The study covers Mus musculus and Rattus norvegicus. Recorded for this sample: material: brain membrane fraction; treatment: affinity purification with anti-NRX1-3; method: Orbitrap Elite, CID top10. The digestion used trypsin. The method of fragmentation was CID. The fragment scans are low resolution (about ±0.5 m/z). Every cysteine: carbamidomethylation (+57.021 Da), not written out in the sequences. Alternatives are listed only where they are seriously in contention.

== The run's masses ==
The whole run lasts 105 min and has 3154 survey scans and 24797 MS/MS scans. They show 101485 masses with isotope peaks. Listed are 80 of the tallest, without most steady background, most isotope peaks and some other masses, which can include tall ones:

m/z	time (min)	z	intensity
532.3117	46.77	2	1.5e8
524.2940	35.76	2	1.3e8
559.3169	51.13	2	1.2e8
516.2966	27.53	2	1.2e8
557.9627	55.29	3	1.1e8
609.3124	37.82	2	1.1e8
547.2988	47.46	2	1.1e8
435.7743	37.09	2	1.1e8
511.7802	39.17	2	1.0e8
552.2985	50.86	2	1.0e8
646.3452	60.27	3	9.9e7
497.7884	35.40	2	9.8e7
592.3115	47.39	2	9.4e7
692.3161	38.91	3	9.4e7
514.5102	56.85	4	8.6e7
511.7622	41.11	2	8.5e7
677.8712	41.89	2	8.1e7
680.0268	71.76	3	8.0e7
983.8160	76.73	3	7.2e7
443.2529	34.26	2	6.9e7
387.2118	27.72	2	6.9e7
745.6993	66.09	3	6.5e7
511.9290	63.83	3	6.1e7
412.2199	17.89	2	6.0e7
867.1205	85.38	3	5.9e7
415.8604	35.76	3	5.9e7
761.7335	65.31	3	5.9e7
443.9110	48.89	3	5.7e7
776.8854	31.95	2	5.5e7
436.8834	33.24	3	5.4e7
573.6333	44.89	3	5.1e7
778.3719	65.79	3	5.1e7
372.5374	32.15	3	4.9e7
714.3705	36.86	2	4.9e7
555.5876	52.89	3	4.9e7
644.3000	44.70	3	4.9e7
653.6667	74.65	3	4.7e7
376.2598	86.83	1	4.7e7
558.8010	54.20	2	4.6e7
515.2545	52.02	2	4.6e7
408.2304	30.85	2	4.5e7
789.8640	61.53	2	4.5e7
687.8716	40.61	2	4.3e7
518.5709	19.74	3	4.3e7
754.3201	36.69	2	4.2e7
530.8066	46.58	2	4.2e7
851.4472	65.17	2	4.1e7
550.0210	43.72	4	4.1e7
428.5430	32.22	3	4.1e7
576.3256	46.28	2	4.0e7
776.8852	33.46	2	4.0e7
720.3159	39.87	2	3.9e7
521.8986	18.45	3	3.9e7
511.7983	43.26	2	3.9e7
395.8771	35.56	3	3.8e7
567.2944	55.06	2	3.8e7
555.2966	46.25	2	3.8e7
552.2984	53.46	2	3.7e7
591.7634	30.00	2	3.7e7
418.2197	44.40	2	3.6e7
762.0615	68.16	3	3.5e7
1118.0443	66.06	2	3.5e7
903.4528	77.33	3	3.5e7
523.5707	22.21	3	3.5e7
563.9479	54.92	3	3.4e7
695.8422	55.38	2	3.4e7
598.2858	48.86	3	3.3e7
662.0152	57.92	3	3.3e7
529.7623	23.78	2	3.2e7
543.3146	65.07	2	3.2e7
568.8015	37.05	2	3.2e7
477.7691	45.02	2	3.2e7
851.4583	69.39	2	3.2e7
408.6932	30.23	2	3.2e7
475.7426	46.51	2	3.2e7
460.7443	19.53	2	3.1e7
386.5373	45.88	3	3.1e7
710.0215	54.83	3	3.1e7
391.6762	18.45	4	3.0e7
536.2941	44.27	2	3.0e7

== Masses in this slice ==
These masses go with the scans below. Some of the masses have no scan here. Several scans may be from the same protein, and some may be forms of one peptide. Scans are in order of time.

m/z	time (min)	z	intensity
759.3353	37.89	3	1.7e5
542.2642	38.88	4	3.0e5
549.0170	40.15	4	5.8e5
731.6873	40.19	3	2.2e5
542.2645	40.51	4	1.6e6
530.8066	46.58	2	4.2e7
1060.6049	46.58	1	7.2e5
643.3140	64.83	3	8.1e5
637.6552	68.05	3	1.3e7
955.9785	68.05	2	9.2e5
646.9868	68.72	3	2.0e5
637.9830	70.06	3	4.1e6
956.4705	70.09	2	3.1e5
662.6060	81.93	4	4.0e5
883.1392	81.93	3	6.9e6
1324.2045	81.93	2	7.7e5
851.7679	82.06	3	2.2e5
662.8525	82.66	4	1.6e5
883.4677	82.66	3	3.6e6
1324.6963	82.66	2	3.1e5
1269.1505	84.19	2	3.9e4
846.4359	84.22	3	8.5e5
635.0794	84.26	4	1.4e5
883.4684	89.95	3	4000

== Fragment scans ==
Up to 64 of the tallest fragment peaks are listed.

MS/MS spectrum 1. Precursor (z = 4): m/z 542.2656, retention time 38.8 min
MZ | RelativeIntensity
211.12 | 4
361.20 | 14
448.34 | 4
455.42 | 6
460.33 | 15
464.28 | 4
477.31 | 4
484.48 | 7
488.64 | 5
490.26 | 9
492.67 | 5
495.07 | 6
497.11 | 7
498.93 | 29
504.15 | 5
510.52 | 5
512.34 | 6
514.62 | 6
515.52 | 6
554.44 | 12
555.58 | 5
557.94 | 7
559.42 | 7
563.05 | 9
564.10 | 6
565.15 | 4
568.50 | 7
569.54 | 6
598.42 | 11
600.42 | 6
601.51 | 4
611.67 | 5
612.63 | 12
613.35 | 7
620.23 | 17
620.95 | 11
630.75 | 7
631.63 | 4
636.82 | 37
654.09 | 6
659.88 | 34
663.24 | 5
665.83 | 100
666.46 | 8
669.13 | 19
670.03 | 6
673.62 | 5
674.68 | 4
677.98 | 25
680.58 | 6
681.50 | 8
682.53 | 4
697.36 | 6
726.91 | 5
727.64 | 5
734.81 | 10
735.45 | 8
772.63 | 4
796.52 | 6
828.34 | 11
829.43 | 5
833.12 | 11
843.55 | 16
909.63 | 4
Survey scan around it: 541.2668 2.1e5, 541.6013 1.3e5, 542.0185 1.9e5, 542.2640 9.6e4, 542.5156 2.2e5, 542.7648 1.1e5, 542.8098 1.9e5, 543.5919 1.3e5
Possible identities: {"GNSDKPVNDN[Deamidated]QWHNVVVSR": 0.50, "GNSDKPVNDNQWHN[Deamidated]VVVSR": 0.20, "GNSDKPVNDNQ[Deamidated]WHNVVVSR": 0.20}
Same sequence; the site is what is uncertain.
Source protein: Neurexin-2 (Nrxn2, E9Q7X7)
Fragment assignments for the first candidate:
  361.20 y3
  460.33 y4
  559.42 y5
  563.05 y9++
  620.23 y10++
  677.98 y11++
  734.81 y12++
  833.12 y14++
  598.42 y15+++
  636.82 y16+++
  665.83 y17+++
  464.28 b9++
  659.88 y17-H2O+++
  681.50 b7-NH3
  498.93 y8++ or b13+++
  682.53 b7-NH3 isotope

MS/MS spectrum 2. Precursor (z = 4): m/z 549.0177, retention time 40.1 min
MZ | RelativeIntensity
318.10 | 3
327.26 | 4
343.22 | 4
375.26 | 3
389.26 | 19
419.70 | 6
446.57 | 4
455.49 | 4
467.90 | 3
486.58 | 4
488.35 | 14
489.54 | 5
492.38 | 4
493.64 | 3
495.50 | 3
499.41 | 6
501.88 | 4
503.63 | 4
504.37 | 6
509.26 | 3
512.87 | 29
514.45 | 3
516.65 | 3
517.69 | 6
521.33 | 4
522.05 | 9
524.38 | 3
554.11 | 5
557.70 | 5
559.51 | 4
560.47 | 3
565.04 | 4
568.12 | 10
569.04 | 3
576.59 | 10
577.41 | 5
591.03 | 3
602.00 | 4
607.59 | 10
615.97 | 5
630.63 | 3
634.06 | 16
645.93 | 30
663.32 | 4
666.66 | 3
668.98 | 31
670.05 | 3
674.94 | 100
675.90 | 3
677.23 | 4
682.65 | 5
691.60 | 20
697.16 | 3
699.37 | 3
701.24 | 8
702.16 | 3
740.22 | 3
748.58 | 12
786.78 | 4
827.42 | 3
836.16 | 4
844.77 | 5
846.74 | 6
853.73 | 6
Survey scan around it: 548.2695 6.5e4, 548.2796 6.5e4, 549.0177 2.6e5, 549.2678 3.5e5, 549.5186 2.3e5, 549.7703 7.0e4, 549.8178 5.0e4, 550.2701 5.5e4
Possible identities: {"GNSDKPVNDNQWHNVVVS[Formyl]R": 0.85, "something else": 0.15}
Source protein: Neurexin-2 (Nrxn2, E9Q7X7)
Fragment assignments:
  389.26 y3
  488.35 y4
  634.06 y10++
  691.60 y11++
  748.58 y12++
  607.59 y15+++
  645.93 y16+++
  674.94 y17+++
  489.54 y4 isotope

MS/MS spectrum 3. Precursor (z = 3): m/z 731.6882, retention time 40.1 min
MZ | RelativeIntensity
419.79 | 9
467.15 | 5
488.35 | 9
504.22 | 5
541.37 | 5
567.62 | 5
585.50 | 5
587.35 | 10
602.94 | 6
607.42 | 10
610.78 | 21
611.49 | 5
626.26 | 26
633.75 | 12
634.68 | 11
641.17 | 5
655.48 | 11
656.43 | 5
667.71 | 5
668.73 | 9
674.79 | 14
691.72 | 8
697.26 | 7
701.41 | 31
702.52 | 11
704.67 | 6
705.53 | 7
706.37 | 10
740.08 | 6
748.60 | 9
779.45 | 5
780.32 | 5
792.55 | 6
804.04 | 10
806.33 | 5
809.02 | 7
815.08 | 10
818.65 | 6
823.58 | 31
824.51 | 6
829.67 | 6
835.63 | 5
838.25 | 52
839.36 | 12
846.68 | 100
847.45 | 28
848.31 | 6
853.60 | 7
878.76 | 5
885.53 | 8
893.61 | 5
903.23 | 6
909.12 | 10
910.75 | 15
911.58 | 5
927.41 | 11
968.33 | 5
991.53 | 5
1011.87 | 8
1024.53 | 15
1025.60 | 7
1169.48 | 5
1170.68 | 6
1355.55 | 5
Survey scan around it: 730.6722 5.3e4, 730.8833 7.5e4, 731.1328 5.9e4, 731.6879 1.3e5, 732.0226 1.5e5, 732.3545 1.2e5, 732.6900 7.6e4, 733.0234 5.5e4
Same neutral mass as scan 2, at another charge and at about the same time. Recurring here: scan 2's y4, y10++, y11++, y12++, y15+++ and y17+++.
Possible identities: {"GNSDKPVNDNQWHNVVVS[Formyl]R": 0.85, "something else": 0.15}
Source protein: Neurexin-2 (Nrxn2, E9Q7X7)
Fragment assignments:
  488.35 y4
  587.35 y5
  701.41 y6
  419.79 y7++
  1024.53 y8
  633.75 y10++
  691.72 y11++
  748.60 y12++
  846.68 y14++
  910.75 y15++
  607.42 y15+++
  674.79 y17+++
  927.41 b9
  1169.48 b11
  585.50 b11++
  1355.55 b12
  804.04 b14++
  853.60 b15++
  702.52 y6 isotope
  1025.60 y8 isotope

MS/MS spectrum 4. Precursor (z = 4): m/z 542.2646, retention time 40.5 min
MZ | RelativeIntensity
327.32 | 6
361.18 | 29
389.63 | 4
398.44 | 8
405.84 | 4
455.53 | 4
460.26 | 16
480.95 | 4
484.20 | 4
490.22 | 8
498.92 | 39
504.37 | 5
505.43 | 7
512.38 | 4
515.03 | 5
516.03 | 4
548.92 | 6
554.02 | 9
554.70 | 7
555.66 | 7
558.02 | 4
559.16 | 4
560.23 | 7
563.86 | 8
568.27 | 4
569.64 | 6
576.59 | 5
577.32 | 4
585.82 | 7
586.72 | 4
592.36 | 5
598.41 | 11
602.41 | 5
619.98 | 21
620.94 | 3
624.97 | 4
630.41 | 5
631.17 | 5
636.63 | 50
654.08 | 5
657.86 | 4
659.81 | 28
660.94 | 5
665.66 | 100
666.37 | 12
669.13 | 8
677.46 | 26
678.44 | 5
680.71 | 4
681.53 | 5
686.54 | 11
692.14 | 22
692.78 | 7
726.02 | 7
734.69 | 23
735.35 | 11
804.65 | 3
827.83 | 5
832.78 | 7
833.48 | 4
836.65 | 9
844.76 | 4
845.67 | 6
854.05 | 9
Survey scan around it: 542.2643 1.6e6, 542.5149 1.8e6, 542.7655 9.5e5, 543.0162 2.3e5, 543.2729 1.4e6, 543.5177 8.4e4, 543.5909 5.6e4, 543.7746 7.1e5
Against scan 2, this peptide measures about 27.01 Da lighter. Moved by the same mass, divided by the ion's charge: that scan's y12++ to 734.69, y15+++ to 598.41, y16+++ to 636.63, y17+++ to 665.66.
Possible identities: {"GNSDKPVN[Deamidated]DNQWHNVVVSR": 0.60, "GNSDKPVNDN[Deamidated]QWHNVVVSR": 0.15, "GN[Deamidated]SDKPVNDNQWHNVVVSR": 0.10, "GNSDKPVNDNQ[Deamidated]WHNVVVSR": 0.05}
Same sequence; the site is what is uncertain.
Source protein: Neurexin-2 (Nrxn2, E9Q7X7)
Fragment assignments for the first candidate:
  361.18 y3
  460.26 y4
  619.98 y10++
  677.46 y11++
  734.69 y12++
  598.41 y15+++
  636.63 y16+++
  665.66 y17+++
  854.05 b15++
  554.02 y9-H2O++
  498.92 y8++ or b13+++

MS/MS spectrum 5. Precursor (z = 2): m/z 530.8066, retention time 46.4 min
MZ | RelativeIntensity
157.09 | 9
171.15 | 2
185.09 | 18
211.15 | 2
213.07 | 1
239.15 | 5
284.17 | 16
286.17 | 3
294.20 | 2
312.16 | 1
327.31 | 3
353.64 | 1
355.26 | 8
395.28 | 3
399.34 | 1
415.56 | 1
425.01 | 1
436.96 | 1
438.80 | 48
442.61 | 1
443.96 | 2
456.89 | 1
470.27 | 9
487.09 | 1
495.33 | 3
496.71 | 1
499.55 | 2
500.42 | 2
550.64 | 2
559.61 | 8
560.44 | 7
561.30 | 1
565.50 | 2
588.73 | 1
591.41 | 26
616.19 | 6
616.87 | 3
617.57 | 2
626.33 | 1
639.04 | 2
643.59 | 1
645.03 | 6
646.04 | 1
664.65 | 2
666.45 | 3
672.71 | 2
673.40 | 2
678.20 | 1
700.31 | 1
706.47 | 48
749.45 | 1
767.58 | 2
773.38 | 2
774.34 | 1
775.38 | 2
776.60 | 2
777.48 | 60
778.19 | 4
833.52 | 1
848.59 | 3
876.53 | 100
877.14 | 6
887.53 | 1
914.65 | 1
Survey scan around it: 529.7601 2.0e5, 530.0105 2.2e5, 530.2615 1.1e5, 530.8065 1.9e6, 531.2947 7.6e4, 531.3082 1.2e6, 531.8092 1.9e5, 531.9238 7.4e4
Possible identities: {"AIVADPVTFK": 0.99}
Source protein: Neurexin-2 (Nrxn2, E9Q7X7)
Fragment assignments:
  294.20 y2
  395.28 y3
  591.41 y5
  706.47 y6
  777.48 y7
  876.53 y8
  438.80 y8++
  495.33 y9++
  185.09 b2
  284.17 b3
  355.26 b4
  470.27 b5
  666.45 b7
  767.58 b8
  157.09 a2
  327.31 a4

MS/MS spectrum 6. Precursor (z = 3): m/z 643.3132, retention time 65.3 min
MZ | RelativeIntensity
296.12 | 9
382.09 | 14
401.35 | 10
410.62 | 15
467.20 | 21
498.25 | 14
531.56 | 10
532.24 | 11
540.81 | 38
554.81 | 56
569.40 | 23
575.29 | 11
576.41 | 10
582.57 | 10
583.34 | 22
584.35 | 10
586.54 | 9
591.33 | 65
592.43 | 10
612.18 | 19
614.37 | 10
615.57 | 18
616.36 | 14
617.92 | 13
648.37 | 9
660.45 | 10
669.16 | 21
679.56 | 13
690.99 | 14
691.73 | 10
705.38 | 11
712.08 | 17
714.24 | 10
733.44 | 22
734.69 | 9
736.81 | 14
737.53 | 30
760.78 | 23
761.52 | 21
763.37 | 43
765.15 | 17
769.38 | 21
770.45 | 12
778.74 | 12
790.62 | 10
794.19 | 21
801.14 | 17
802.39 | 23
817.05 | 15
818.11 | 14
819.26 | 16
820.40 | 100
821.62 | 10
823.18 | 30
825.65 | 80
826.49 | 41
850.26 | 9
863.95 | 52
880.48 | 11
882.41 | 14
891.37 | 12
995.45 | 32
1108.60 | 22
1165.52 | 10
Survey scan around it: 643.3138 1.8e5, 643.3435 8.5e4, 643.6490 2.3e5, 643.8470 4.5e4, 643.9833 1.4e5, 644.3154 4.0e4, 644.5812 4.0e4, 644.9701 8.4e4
Possible identities: {"GYIHYVFDLGN[Deamidated]GPSLM[Oxidation]K": 0.85, "GYIHYVFDLGN[Deamidated]GP[Oxidation]SLMK": 0.10}
Same sequence; the site is what is uncertain.
Source protein: Neurexin-2 (Nrxn2, E9Q7X7)
Fragment assignments for the first candidate:
  591.33 y5
  648.37 y6
  763.37 y7
  820.40 y8
  410.62 y8++
  467.20 y9++
  733.44 b6
  880.48 b7
  995.45 b8
  498.25 b8++
  1108.60 b9
  554.81 b9++
  1165.52 b10
  583.34 b10++
  761.52 b14++
  891.37 b16++
  660.45 b12-H2O++
  705.38 a6
  592.43 y5 isotope

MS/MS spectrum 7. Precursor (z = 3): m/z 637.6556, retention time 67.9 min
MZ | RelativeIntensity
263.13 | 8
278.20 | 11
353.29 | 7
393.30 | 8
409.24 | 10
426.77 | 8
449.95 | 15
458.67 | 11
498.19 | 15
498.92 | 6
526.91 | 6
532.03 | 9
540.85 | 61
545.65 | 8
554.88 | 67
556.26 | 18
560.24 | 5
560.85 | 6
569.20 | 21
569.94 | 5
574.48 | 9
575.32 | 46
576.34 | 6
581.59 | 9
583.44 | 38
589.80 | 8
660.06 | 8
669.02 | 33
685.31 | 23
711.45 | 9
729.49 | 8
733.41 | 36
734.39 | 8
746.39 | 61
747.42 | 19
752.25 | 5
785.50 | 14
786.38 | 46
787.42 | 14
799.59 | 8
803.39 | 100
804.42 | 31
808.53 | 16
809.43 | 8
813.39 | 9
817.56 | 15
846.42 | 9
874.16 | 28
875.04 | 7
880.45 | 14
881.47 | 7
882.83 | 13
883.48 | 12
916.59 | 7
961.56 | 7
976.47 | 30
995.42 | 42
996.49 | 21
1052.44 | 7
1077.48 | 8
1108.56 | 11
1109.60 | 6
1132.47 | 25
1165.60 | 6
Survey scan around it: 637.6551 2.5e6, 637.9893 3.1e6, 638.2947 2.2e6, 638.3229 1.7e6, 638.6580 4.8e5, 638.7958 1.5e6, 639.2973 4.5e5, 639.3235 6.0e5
Relative to scan 6, the neutral mass is about 16.97 Da lighter. The peaks in common include that scan's b6, b7, b8, b8++, b9, b9++, b10 and b10++. Moved by the same mass, divided by the ion's charge: that scan's b16++ to 882.83, y7 to 746.39, y8 to 803.39, y9++ to 458.67.
Possible identities: {"GYIHYVFDLGNGPSLMK": 0.99}
Source protein: Neurexin-2 (Nrxn2, E9Q7X7)
Fragment assignments:
  278.20 y2
  575.32 y5
  746.39 y7
  803.39 y8
  916.59 y9
  458.67 y9++
  589.80 y11++
  526.91 y14+++
  846.42 y15++
  733.41 b6
  880.45 b7
  995.42 b8
  498.19 b8++
  1108.56 b9
  554.88 b9++
  1165.60 b10
  583.44 b10++
  669.02 b12++
  817.56 b15++
  882.83 b16++
  393.30 y8-H2O++
  449.95 y9-H2O++
  574.48 b10-H2O++
  660.06 b12-H2O++
  808.53 b15-H2O++
  874.16 b16-H2O++
  576.34 y5 isotope
  734.39 b6 isotope
  747.42 y7 isotope
  804.42 y8 isotope
  881.47 b7 isotope
  996.49 b8 isotope
  1109.60 b9 isotope

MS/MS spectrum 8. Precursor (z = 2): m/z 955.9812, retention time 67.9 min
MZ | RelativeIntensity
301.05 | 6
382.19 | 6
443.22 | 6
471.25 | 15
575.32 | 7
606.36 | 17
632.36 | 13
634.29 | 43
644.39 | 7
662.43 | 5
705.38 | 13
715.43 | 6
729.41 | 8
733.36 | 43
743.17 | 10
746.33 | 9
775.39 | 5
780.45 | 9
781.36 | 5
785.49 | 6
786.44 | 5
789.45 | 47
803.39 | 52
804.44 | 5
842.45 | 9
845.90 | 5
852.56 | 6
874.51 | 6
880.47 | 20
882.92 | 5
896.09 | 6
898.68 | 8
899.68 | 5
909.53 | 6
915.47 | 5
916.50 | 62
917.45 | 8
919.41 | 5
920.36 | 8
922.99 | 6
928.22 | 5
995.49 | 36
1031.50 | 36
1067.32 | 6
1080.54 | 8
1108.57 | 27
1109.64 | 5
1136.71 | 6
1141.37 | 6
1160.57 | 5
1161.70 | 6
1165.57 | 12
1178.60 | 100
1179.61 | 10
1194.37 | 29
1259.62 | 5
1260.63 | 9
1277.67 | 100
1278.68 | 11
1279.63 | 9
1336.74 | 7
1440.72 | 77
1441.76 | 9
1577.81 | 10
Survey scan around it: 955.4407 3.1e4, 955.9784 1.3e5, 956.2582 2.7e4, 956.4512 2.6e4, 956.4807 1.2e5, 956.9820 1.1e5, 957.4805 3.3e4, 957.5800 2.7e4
Same neutral mass as scan 7, in a different charge state and at about the same time. The peaks in common include that scan's b8, b9, b10, b16++, y5, y7, y8 and y9.
Possible identities: {"GYIHYVFDLGNGPSLMK": 0.99}
Source protein: Neurexin-2 (Nrxn2, E9Q7X7)
Fragment assignments:
  575.32 y5
  632.36 y6
  746.33 y7
  803.39 y8
  916.50 y9
  1031.50 y10
  1178.60 y11
  1277.67 y12
  1440.72 y13
  1577.81 y14
  789.45 y14++
  845.90 y15++
  471.25 b4
  634.29 b5
  733.36 b6
  880.47 b7
  995.49 b8
  1108.57 b9
  1165.57 b10
  1279.63 b11
  1336.74 b12
  882.92 b16++
  729.41 y7-NH3
  785.49 y8-H2O
  1160.57 y11-H2O
  1161.70 y11-NH3
  1259.62 y12-H2O
  1260.63 y12-NH3
  780.45 y14-H2O++
  715.43 b6-H2O
  443.22 a4
  606.36 a5
  705.38 a6
  852.56 a7
  1080.54 a9
  804.44 y8 isotope
  917.45 y9 isotope
  1109.64 b9 isotope
  1179.61 y11 isotope
  1278.68 y12 isotope
  1441.76 y13 isotope

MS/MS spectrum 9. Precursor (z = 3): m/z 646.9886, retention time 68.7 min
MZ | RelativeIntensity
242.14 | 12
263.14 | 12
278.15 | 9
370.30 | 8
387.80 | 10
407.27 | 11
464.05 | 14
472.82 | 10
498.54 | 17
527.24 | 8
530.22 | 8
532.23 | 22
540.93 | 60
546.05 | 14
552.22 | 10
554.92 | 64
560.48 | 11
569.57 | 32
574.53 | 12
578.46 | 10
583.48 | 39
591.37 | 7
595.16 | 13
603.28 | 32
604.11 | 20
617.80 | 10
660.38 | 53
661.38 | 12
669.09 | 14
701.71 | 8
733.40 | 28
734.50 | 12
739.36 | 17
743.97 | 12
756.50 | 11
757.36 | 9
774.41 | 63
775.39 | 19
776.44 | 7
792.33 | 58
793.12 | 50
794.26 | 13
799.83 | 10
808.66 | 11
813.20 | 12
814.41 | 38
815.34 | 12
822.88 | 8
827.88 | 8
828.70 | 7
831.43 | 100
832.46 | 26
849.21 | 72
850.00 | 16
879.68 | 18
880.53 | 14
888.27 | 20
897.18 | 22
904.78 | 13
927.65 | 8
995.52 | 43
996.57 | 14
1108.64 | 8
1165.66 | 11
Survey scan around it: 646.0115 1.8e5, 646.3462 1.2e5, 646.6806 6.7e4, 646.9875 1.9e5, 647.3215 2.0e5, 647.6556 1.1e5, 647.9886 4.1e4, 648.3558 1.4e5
Compared with scan 8, this peptide measures about 28.00 Da heavier. The peaks in common include scan 8's b6, b8, b9 and b10. Shifted by that mass, divided by the ion's charge: that scan's b16++ to 897.18, y5 to 603.28, y6 to 660.38, y7 to 774.41.
Possible identities: {"GYIHYVFDLGNGPS[Formyl]LMK": 0.85, "something else": 0.15}
Source protein: Neurexin-2 (Nrxn2, E9Q7X7)
Fragment assignments:
  278.15 y2
  603.28 y5
  660.38 y6
  774.41 y7
  387.80 y7++
  472.82 y9++
  733.40 b6
  995.52 b8
  498.54 b8++
  1108.64 b9
  554.92 b9++
  1165.66 b10
  583.48 b10++
  669.09 b12++
  897.18 b16++
  574.53 b10-H2O++
  831.43 y8 or b15++
  661.38 y6 isotope
  734.50 b6 isotope
  775.39 y7 isotope
  996.57 b8 isotope

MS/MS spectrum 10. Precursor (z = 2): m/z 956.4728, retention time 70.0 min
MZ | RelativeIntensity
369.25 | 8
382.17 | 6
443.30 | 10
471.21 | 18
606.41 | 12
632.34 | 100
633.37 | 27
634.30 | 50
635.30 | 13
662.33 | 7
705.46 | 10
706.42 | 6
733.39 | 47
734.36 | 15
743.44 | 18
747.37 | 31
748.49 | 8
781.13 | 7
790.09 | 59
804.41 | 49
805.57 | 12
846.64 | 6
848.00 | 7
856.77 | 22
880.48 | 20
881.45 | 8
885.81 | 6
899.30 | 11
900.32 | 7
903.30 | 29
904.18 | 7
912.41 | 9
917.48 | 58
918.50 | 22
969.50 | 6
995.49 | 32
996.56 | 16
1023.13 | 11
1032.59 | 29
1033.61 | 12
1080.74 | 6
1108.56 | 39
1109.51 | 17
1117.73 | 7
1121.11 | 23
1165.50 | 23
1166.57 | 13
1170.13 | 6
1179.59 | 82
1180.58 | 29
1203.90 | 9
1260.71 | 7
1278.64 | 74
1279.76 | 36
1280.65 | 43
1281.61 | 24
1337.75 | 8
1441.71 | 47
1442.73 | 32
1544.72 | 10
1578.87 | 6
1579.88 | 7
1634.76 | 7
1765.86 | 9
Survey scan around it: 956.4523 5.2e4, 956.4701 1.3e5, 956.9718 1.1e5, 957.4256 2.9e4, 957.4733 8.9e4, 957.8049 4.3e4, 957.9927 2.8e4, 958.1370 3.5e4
Against scan 8, the neutral mass is about 0.98 Da heavier. The peaks in common include that scan's b4, b5, b6, b7, b8, b9, b10 and y6.
Possible identities: {"GYIHYVFDLGN[Deamidated]GPSLMK": 0.98}
Source protein: Neurexin-2 (Nrxn2, E9Q7X7)
Fragment assignments:
  632.34 y6
  747.37 y7
  804.41 y8
  917.48 y9
  1032.59 y10
  1179.59 y11
  1278.64 y12
  1441.71 y13
  1578.87 y14
  790.09 y14++
  846.64 y15++
  471.21 b4
  634.30 b5
  733.39 b6
  880.48 b7
  995.49 b8
  1108.56 b9
  1165.50 b10
  1280.65 b11
  1337.75 b12
  1634.76 b15
  1765.86 b16
  1260.71 y12-H2O
  781.13 y14-H2O++
  443.30 a4
  606.41 a5
  705.46 a6
  633.37 y6 isotope
  635.30 b5 isotope
  734.36 b6 isotope
  748.49 y7 isotope
  805.57 y8 isotope
  881.45 b7 isotope
  918.50 y9 isotope
  996.56 b8 isotope
  1033.61 y10 isotope
  1109.51 b9 isotope
  1166.57 b10 isotope
  1180.58 y11 isotope
  1279.76 y12 isotope
  1281.61 b11 isotope
  1442.73 y13 isotope
  1579.88 y14 isotope

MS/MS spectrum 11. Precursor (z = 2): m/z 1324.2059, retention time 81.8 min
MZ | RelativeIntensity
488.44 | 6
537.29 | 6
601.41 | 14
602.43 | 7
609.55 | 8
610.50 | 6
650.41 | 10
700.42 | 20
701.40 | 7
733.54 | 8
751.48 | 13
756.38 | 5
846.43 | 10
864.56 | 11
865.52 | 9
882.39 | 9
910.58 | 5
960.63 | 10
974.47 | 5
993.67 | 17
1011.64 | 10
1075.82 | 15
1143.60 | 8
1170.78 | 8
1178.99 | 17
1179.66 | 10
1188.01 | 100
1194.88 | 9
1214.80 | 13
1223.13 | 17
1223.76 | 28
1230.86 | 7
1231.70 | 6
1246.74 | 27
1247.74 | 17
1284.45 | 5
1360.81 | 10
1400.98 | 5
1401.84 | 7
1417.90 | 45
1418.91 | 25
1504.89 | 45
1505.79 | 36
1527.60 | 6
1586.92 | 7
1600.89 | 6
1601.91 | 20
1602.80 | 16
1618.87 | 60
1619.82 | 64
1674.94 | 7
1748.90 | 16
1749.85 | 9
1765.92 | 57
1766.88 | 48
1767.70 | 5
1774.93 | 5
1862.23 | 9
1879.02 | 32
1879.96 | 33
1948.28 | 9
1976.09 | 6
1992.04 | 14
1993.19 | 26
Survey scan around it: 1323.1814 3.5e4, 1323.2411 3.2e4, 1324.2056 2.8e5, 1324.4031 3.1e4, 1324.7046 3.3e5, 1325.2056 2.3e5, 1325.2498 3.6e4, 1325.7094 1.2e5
Possible identities: {"TTAPDGLLLFNSGNGNDFIVIELVK": 0.99}
Source protein: Neurexin-2 (Nrxn2, E9Q7X7)
Fragment assignments:
  488.44 y4
  601.41 y5
  700.42 y6
  960.63 y8
  1075.82 y9
  1246.74 y11
  1360.81 y12
  1417.90 y13
  1504.89 y14
  1618.87 y15
  1765.92 y16
  1879.02 y17
  1992.04 y18
  1188.01 y22++
  1223.13 y23++
  882.39 b9
  1143.60 b11
  1401.84 b14
  1600.89 y15-H2O
  1601.91 y15-NH3
  1748.90 y16-NH3
  751.48 b8-H2O
  864.56 b9-H2O
  1011.64 b10-H2O
  602.43 y5 isotope
  701.40 y6 isotope
  1247.74 y11 isotope
  1418.91 y13 isotope
  1505.79 y14 isotope
  1602.80 y15-NH3 isotope
  1619.82 y15 isotope
  1749.85 y16-NH3 isotope
  1766.88 y16 isotope
  1879.96 y17 isotope

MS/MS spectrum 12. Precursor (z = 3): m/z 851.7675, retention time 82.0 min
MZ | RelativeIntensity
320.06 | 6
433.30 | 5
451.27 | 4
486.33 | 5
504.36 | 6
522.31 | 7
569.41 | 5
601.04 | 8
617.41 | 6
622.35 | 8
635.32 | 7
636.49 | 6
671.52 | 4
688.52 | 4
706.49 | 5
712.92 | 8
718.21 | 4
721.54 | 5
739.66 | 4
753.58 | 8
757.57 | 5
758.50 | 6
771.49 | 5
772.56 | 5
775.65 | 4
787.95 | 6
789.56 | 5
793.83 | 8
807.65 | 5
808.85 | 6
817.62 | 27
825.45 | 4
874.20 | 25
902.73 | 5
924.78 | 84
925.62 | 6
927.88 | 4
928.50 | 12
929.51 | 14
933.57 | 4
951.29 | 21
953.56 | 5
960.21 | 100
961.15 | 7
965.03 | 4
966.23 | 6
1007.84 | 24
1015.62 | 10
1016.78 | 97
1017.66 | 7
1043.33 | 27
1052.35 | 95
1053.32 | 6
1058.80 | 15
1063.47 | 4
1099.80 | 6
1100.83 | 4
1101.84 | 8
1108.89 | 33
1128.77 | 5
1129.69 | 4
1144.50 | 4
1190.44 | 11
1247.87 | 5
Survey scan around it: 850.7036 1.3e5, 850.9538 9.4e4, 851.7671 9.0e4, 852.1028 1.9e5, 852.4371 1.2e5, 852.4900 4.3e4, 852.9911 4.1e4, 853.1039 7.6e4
Possible identities: {"SSYLALATLQAYASM[Oxidation]HLFFQFK": 0.99}
Source protein: Neurexin-2 (Nrxn2, E9Q7X7)
Fragment assignments:
  569.41 y4
  753.58 y12++
  817.62 y13++
  874.20 y14++
  924.78 y15++
  960.21 y16++
  1016.78 y17++
  1052.35 y18++
  1108.89 y19++
  1190.44 y20++
  451.27 b4
  522.31 b5
  635.32 b6
  706.49 b7
  1043.33 y18-H2O++
  433.30 b4-H2O
  617.41 b6-H2O
  951.29 y16-H2O++ or y16-NH3++
  1007.84 y17-H2O++ or y17-NH3++

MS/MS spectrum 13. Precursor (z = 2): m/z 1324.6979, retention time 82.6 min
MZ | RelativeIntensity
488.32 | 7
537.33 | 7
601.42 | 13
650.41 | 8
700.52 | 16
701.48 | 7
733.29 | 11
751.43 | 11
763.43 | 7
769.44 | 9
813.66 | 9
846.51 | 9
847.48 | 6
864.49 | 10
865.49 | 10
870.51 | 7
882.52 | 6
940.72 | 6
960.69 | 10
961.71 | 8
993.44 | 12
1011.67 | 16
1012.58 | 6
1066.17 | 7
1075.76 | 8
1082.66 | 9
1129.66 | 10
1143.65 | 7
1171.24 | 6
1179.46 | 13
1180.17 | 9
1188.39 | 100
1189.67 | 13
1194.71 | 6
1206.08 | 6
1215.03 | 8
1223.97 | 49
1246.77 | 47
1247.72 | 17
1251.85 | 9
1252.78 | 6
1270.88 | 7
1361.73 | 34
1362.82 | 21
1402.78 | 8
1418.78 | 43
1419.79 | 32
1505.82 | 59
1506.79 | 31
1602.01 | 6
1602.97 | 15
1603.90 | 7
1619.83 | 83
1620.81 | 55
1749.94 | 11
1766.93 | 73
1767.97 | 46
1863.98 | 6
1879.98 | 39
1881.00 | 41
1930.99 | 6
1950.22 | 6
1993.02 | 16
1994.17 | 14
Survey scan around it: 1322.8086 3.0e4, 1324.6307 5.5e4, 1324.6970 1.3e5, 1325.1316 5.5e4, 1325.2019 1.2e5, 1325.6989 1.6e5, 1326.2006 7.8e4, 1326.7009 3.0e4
Against scan 11, this peptide measures about 0.98 Da heavier. Recurring here: scan 11's b11, y4, y5, y6, y8, y9, y11 and y22++.
Possible identities: {"TTAPDGLLLFNSGN[Deamidated]GNDFIVIELVK": 0.98}
Source protein: Neurexin-2 (Nrxn2, E9Q7X7)
Fragment assignments:
  488.32 y4
  601.42 y5
  700.52 y6
  813.66 y7
  960.69 y8
  1075.76 y9
  1189.67 y10
  1246.77 y11
  1361.73 y12
  1418.78 y13
  1505.82 y14
  1619.83 y15
  1766.93 y16
  1879.98 y17
  940.72 y17++
  1993.02 y18
  1188.39 y22++
  1223.97 y23++
  769.44 b8
  882.52 b9
  1143.65 b11
  1402.78 b14
  1749.94 y16-NH3
  751.43 b8-H2O
  864.49 b9-H2O
  1011.67 b10-H2O
  1930.99 b19-H2O
  701.48 y6 isotope
  961.71 y8 isotope
  1247.72 y11 isotope
  1362.82 y12 isotope
  1419.79 y13 isotope
  1506.79 y14 isotope
  1620.81 y15 isotope
  1767.97 y16 isotope
  1881.00 y17 isotope
  1994.17 y18 isotope

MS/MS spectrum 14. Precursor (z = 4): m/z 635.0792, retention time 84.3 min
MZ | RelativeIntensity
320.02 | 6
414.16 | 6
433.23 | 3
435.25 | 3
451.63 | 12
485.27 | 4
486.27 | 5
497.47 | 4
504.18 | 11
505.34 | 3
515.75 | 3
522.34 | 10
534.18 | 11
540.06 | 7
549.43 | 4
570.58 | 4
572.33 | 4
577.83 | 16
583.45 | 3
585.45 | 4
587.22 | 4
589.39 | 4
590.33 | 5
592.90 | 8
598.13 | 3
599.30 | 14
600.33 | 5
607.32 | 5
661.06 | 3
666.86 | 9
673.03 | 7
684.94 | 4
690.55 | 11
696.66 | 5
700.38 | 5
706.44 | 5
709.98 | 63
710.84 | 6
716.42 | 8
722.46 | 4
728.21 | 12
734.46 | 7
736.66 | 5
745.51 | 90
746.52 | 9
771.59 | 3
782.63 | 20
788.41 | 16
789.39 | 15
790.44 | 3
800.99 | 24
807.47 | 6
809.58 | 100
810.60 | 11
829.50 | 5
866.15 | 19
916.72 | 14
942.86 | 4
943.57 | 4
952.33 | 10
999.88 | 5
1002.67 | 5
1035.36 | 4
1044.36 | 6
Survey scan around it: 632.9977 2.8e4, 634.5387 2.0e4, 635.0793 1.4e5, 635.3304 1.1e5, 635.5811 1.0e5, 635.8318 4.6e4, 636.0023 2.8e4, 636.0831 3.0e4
Against scan 12, the neutral mass is about 15.99 Da lighter. Shared peaks include scan 12's b5 and b7. Moved by the same mass, divided by the ion's charge: that scan's y12++ to 745.51, y13++ to 809.58, y14++ to 866.15, y15++ to 916.72, y16++ to 952.33.
Possible identities: {"SSYLALATLQAYASMHLFFQFK": 0.99}
Source protein: Neurexin-2 (Nrxn2, E9Q7X7)
Fragment assignments:
  716.42 y5
  829.50 y6
  709.98 y11++
  745.51 y12++
  809.58 y13++
  866.15 y14++
  577.83 y14+++
  916.72 y15++
  952.33 y16++
  522.34 b5
  706.44 b7
  807.47 b8
  433.23 b4-H2O
  504.18 b5-H2O
  505.34 b5-H2O isotope

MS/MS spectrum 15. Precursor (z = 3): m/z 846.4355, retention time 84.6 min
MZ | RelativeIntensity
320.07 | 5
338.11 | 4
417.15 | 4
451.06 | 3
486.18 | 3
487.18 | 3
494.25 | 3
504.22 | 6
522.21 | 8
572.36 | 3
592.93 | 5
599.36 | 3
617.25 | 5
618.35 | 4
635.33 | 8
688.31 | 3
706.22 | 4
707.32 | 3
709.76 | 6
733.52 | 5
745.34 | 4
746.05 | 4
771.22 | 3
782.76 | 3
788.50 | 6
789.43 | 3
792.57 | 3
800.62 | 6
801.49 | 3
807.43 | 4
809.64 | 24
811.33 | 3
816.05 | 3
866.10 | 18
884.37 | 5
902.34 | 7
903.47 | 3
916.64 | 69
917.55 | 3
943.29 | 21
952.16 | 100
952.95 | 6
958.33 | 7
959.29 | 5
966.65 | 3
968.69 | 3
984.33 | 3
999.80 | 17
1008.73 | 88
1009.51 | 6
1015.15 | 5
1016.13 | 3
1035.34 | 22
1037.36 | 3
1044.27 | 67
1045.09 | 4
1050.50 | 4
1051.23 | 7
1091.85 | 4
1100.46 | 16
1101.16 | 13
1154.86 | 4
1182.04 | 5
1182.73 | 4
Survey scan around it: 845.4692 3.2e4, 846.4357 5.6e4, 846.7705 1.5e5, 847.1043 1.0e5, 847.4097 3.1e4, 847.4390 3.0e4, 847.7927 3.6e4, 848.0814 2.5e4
The same neutral mass as scan 14, at another charge and at about the same time. Recurring here: scan 14's b5, b8, y12++, y13++, y14++, y15++ and y16++.
Possible identities: {"SSYLALATLQAYASMHLFFQFK": 0.99}
Source protein: Neurexin-2 (Nrxn2, E9Q7X7)
Fragment assignments:
  966.65 y7
  745.34 y12++
  809.64 y13++
  866.10 y14++
  916.64 y15++
  952.16 y16++
  1008.73 y17++
  1044.27 y18++
  1100.46 y19++
  338.11 b3
  522.21 b5
  635.33 b6
  807.43 b8
  999.80 y17-H2O++
  504.22 b5-H2O
  943.29 y16-H2O++ or y16-NH3++
  1035.34 y18-H2O++ or y18-NH3++

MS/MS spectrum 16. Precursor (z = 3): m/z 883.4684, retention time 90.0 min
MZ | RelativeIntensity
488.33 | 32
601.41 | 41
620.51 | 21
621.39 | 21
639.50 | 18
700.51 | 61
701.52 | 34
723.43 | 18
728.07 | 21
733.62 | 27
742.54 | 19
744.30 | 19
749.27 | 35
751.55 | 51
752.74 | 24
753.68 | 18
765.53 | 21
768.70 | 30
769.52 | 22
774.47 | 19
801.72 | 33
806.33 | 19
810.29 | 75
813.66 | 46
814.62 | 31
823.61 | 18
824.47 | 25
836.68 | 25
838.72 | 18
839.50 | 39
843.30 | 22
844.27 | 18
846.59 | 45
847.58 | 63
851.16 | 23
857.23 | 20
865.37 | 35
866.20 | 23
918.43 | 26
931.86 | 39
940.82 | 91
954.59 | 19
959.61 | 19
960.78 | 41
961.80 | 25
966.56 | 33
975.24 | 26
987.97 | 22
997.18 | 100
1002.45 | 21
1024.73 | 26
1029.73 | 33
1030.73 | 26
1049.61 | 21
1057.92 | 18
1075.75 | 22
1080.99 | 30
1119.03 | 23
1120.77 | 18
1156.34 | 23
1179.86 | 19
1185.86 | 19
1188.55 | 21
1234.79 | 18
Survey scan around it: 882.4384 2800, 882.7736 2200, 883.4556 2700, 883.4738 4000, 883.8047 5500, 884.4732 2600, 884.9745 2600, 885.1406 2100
The same neutral mass as scan 13, at another charge, but 7 min later. Shared peaks include that scan's y4, y5, y6, y7, y8, y9, y17++ and y22++.
Possible identities: {"TTAPDGLLLFNSGN[Deamidated]GNDFIVIELVK": 0.65, "TTAPDGLLLFNSGNGN[Deamidated]DFIVIELVK": 0.15, "TTAPDGLLLFN[Deamidated]SGNGNDFIVIELVK": 0.10}
Same sequence; the site is what is uncertain.
Source protein: Neurexin-2 (Nrxn2, E9Q7X7)
Fragment assignments for the first candidate:
  488.33 y4
  601.41 y5
  700.51 y6
  813.66 y7
  960.78 y8
  1075.75 y9
  810.29 y15++
  940.82 y17++
  997.18 y18++
  1188.55 y22++
  1029.73 b10
  918.43 b18++
  975.24 b19++
  1024.73 b20++
  1080.99 b21++
  701.52 y6 isotope
  814.62 y7 isotope
  961.80 y8 isotope
  1030.73 b10 isotope

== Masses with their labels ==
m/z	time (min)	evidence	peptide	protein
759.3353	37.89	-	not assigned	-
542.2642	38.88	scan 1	GNSDKPVNDN[Deamidated]QWHNVVVSR (site uncertain)	Nrxn2
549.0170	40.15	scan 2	GNSDKPVNDNQWHNVVVS[Formyl]R	Nrxn2
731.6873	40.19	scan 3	GNSDKPVNDNQWHNVVVS[Formyl]R	Nrxn2
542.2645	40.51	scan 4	GNSDKPVN[Deamidated]DNQWHNVVVSR (site uncertain)	Nrxn2
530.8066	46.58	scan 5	AIVADPVTFK	Nrxn2
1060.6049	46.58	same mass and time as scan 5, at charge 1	AIVADPVTFK	Nrxn2
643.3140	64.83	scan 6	GYIHYVFDLGN[Deamidated]GPSLM[Oxidation]K (site uncertain)	Nrxn2
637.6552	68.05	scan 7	GYIHYVFDLGNGPSLMK	Nrxn2
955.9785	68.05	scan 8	GYIHYVFDLGNGPSLMK	Nrxn2
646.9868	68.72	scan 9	GYIHYVFDLGNGPS[Formyl]LMK	Nrxn2
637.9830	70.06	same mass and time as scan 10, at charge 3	GYIHYVFDLGN[Deamidated]GPSLMK	Nrxn2
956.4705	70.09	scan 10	GYIHYVFDLGN[Deamidated]GPSLMK	Nrxn2
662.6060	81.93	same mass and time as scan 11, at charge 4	TTAPDGLLLFNSGNGNDFIVIELVK	Nrxn2
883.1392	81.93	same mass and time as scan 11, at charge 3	TTAPDGLLLFNSGNGNDFIVIELVK	Nrxn2
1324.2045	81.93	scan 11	TTAPDGLLLFNSGNGNDFIVIELVK	Nrxn2
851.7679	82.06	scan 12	SSYLALATLQAYASM[Oxidation]HLFFQFK	Nrxn2
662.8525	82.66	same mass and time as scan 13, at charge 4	TTAPDGLLLFNSGN[Deamidated]GNDFIVIELVK	Nrxn2
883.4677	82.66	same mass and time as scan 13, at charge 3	TTAPDGLLLFNSGN[Deamidated]GNDFIVIELVK	Nrxn2
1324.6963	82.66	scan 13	TTAPDGLLLFNSGN[Deamidated]GNDFIVIELVK	Nrxn2
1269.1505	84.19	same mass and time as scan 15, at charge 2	SSYLALATLQAYASMHLFFQFK	Nrxn2
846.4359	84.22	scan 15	SSYLALATLQAYASMHLFFQFK	Nrxn2
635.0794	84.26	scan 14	SSYLALATLQAYASMHLFFQFK	Nrxn2
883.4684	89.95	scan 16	TTAPDGLLLFNSGN[Deamidated]GNDFIVIELVK (site uncertain)	Nrxn2

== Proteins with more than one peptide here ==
- Scans 1, 2, 3, 4, 5, 6, 7, 8, 9, 10, 11, 12, 13, 14, 15 and 16: 5 peptides of Neurexin-2 (Nrxn2, E9Q7X7). These scans cover residues 914-923 and 926-1008 of its 1710 residues.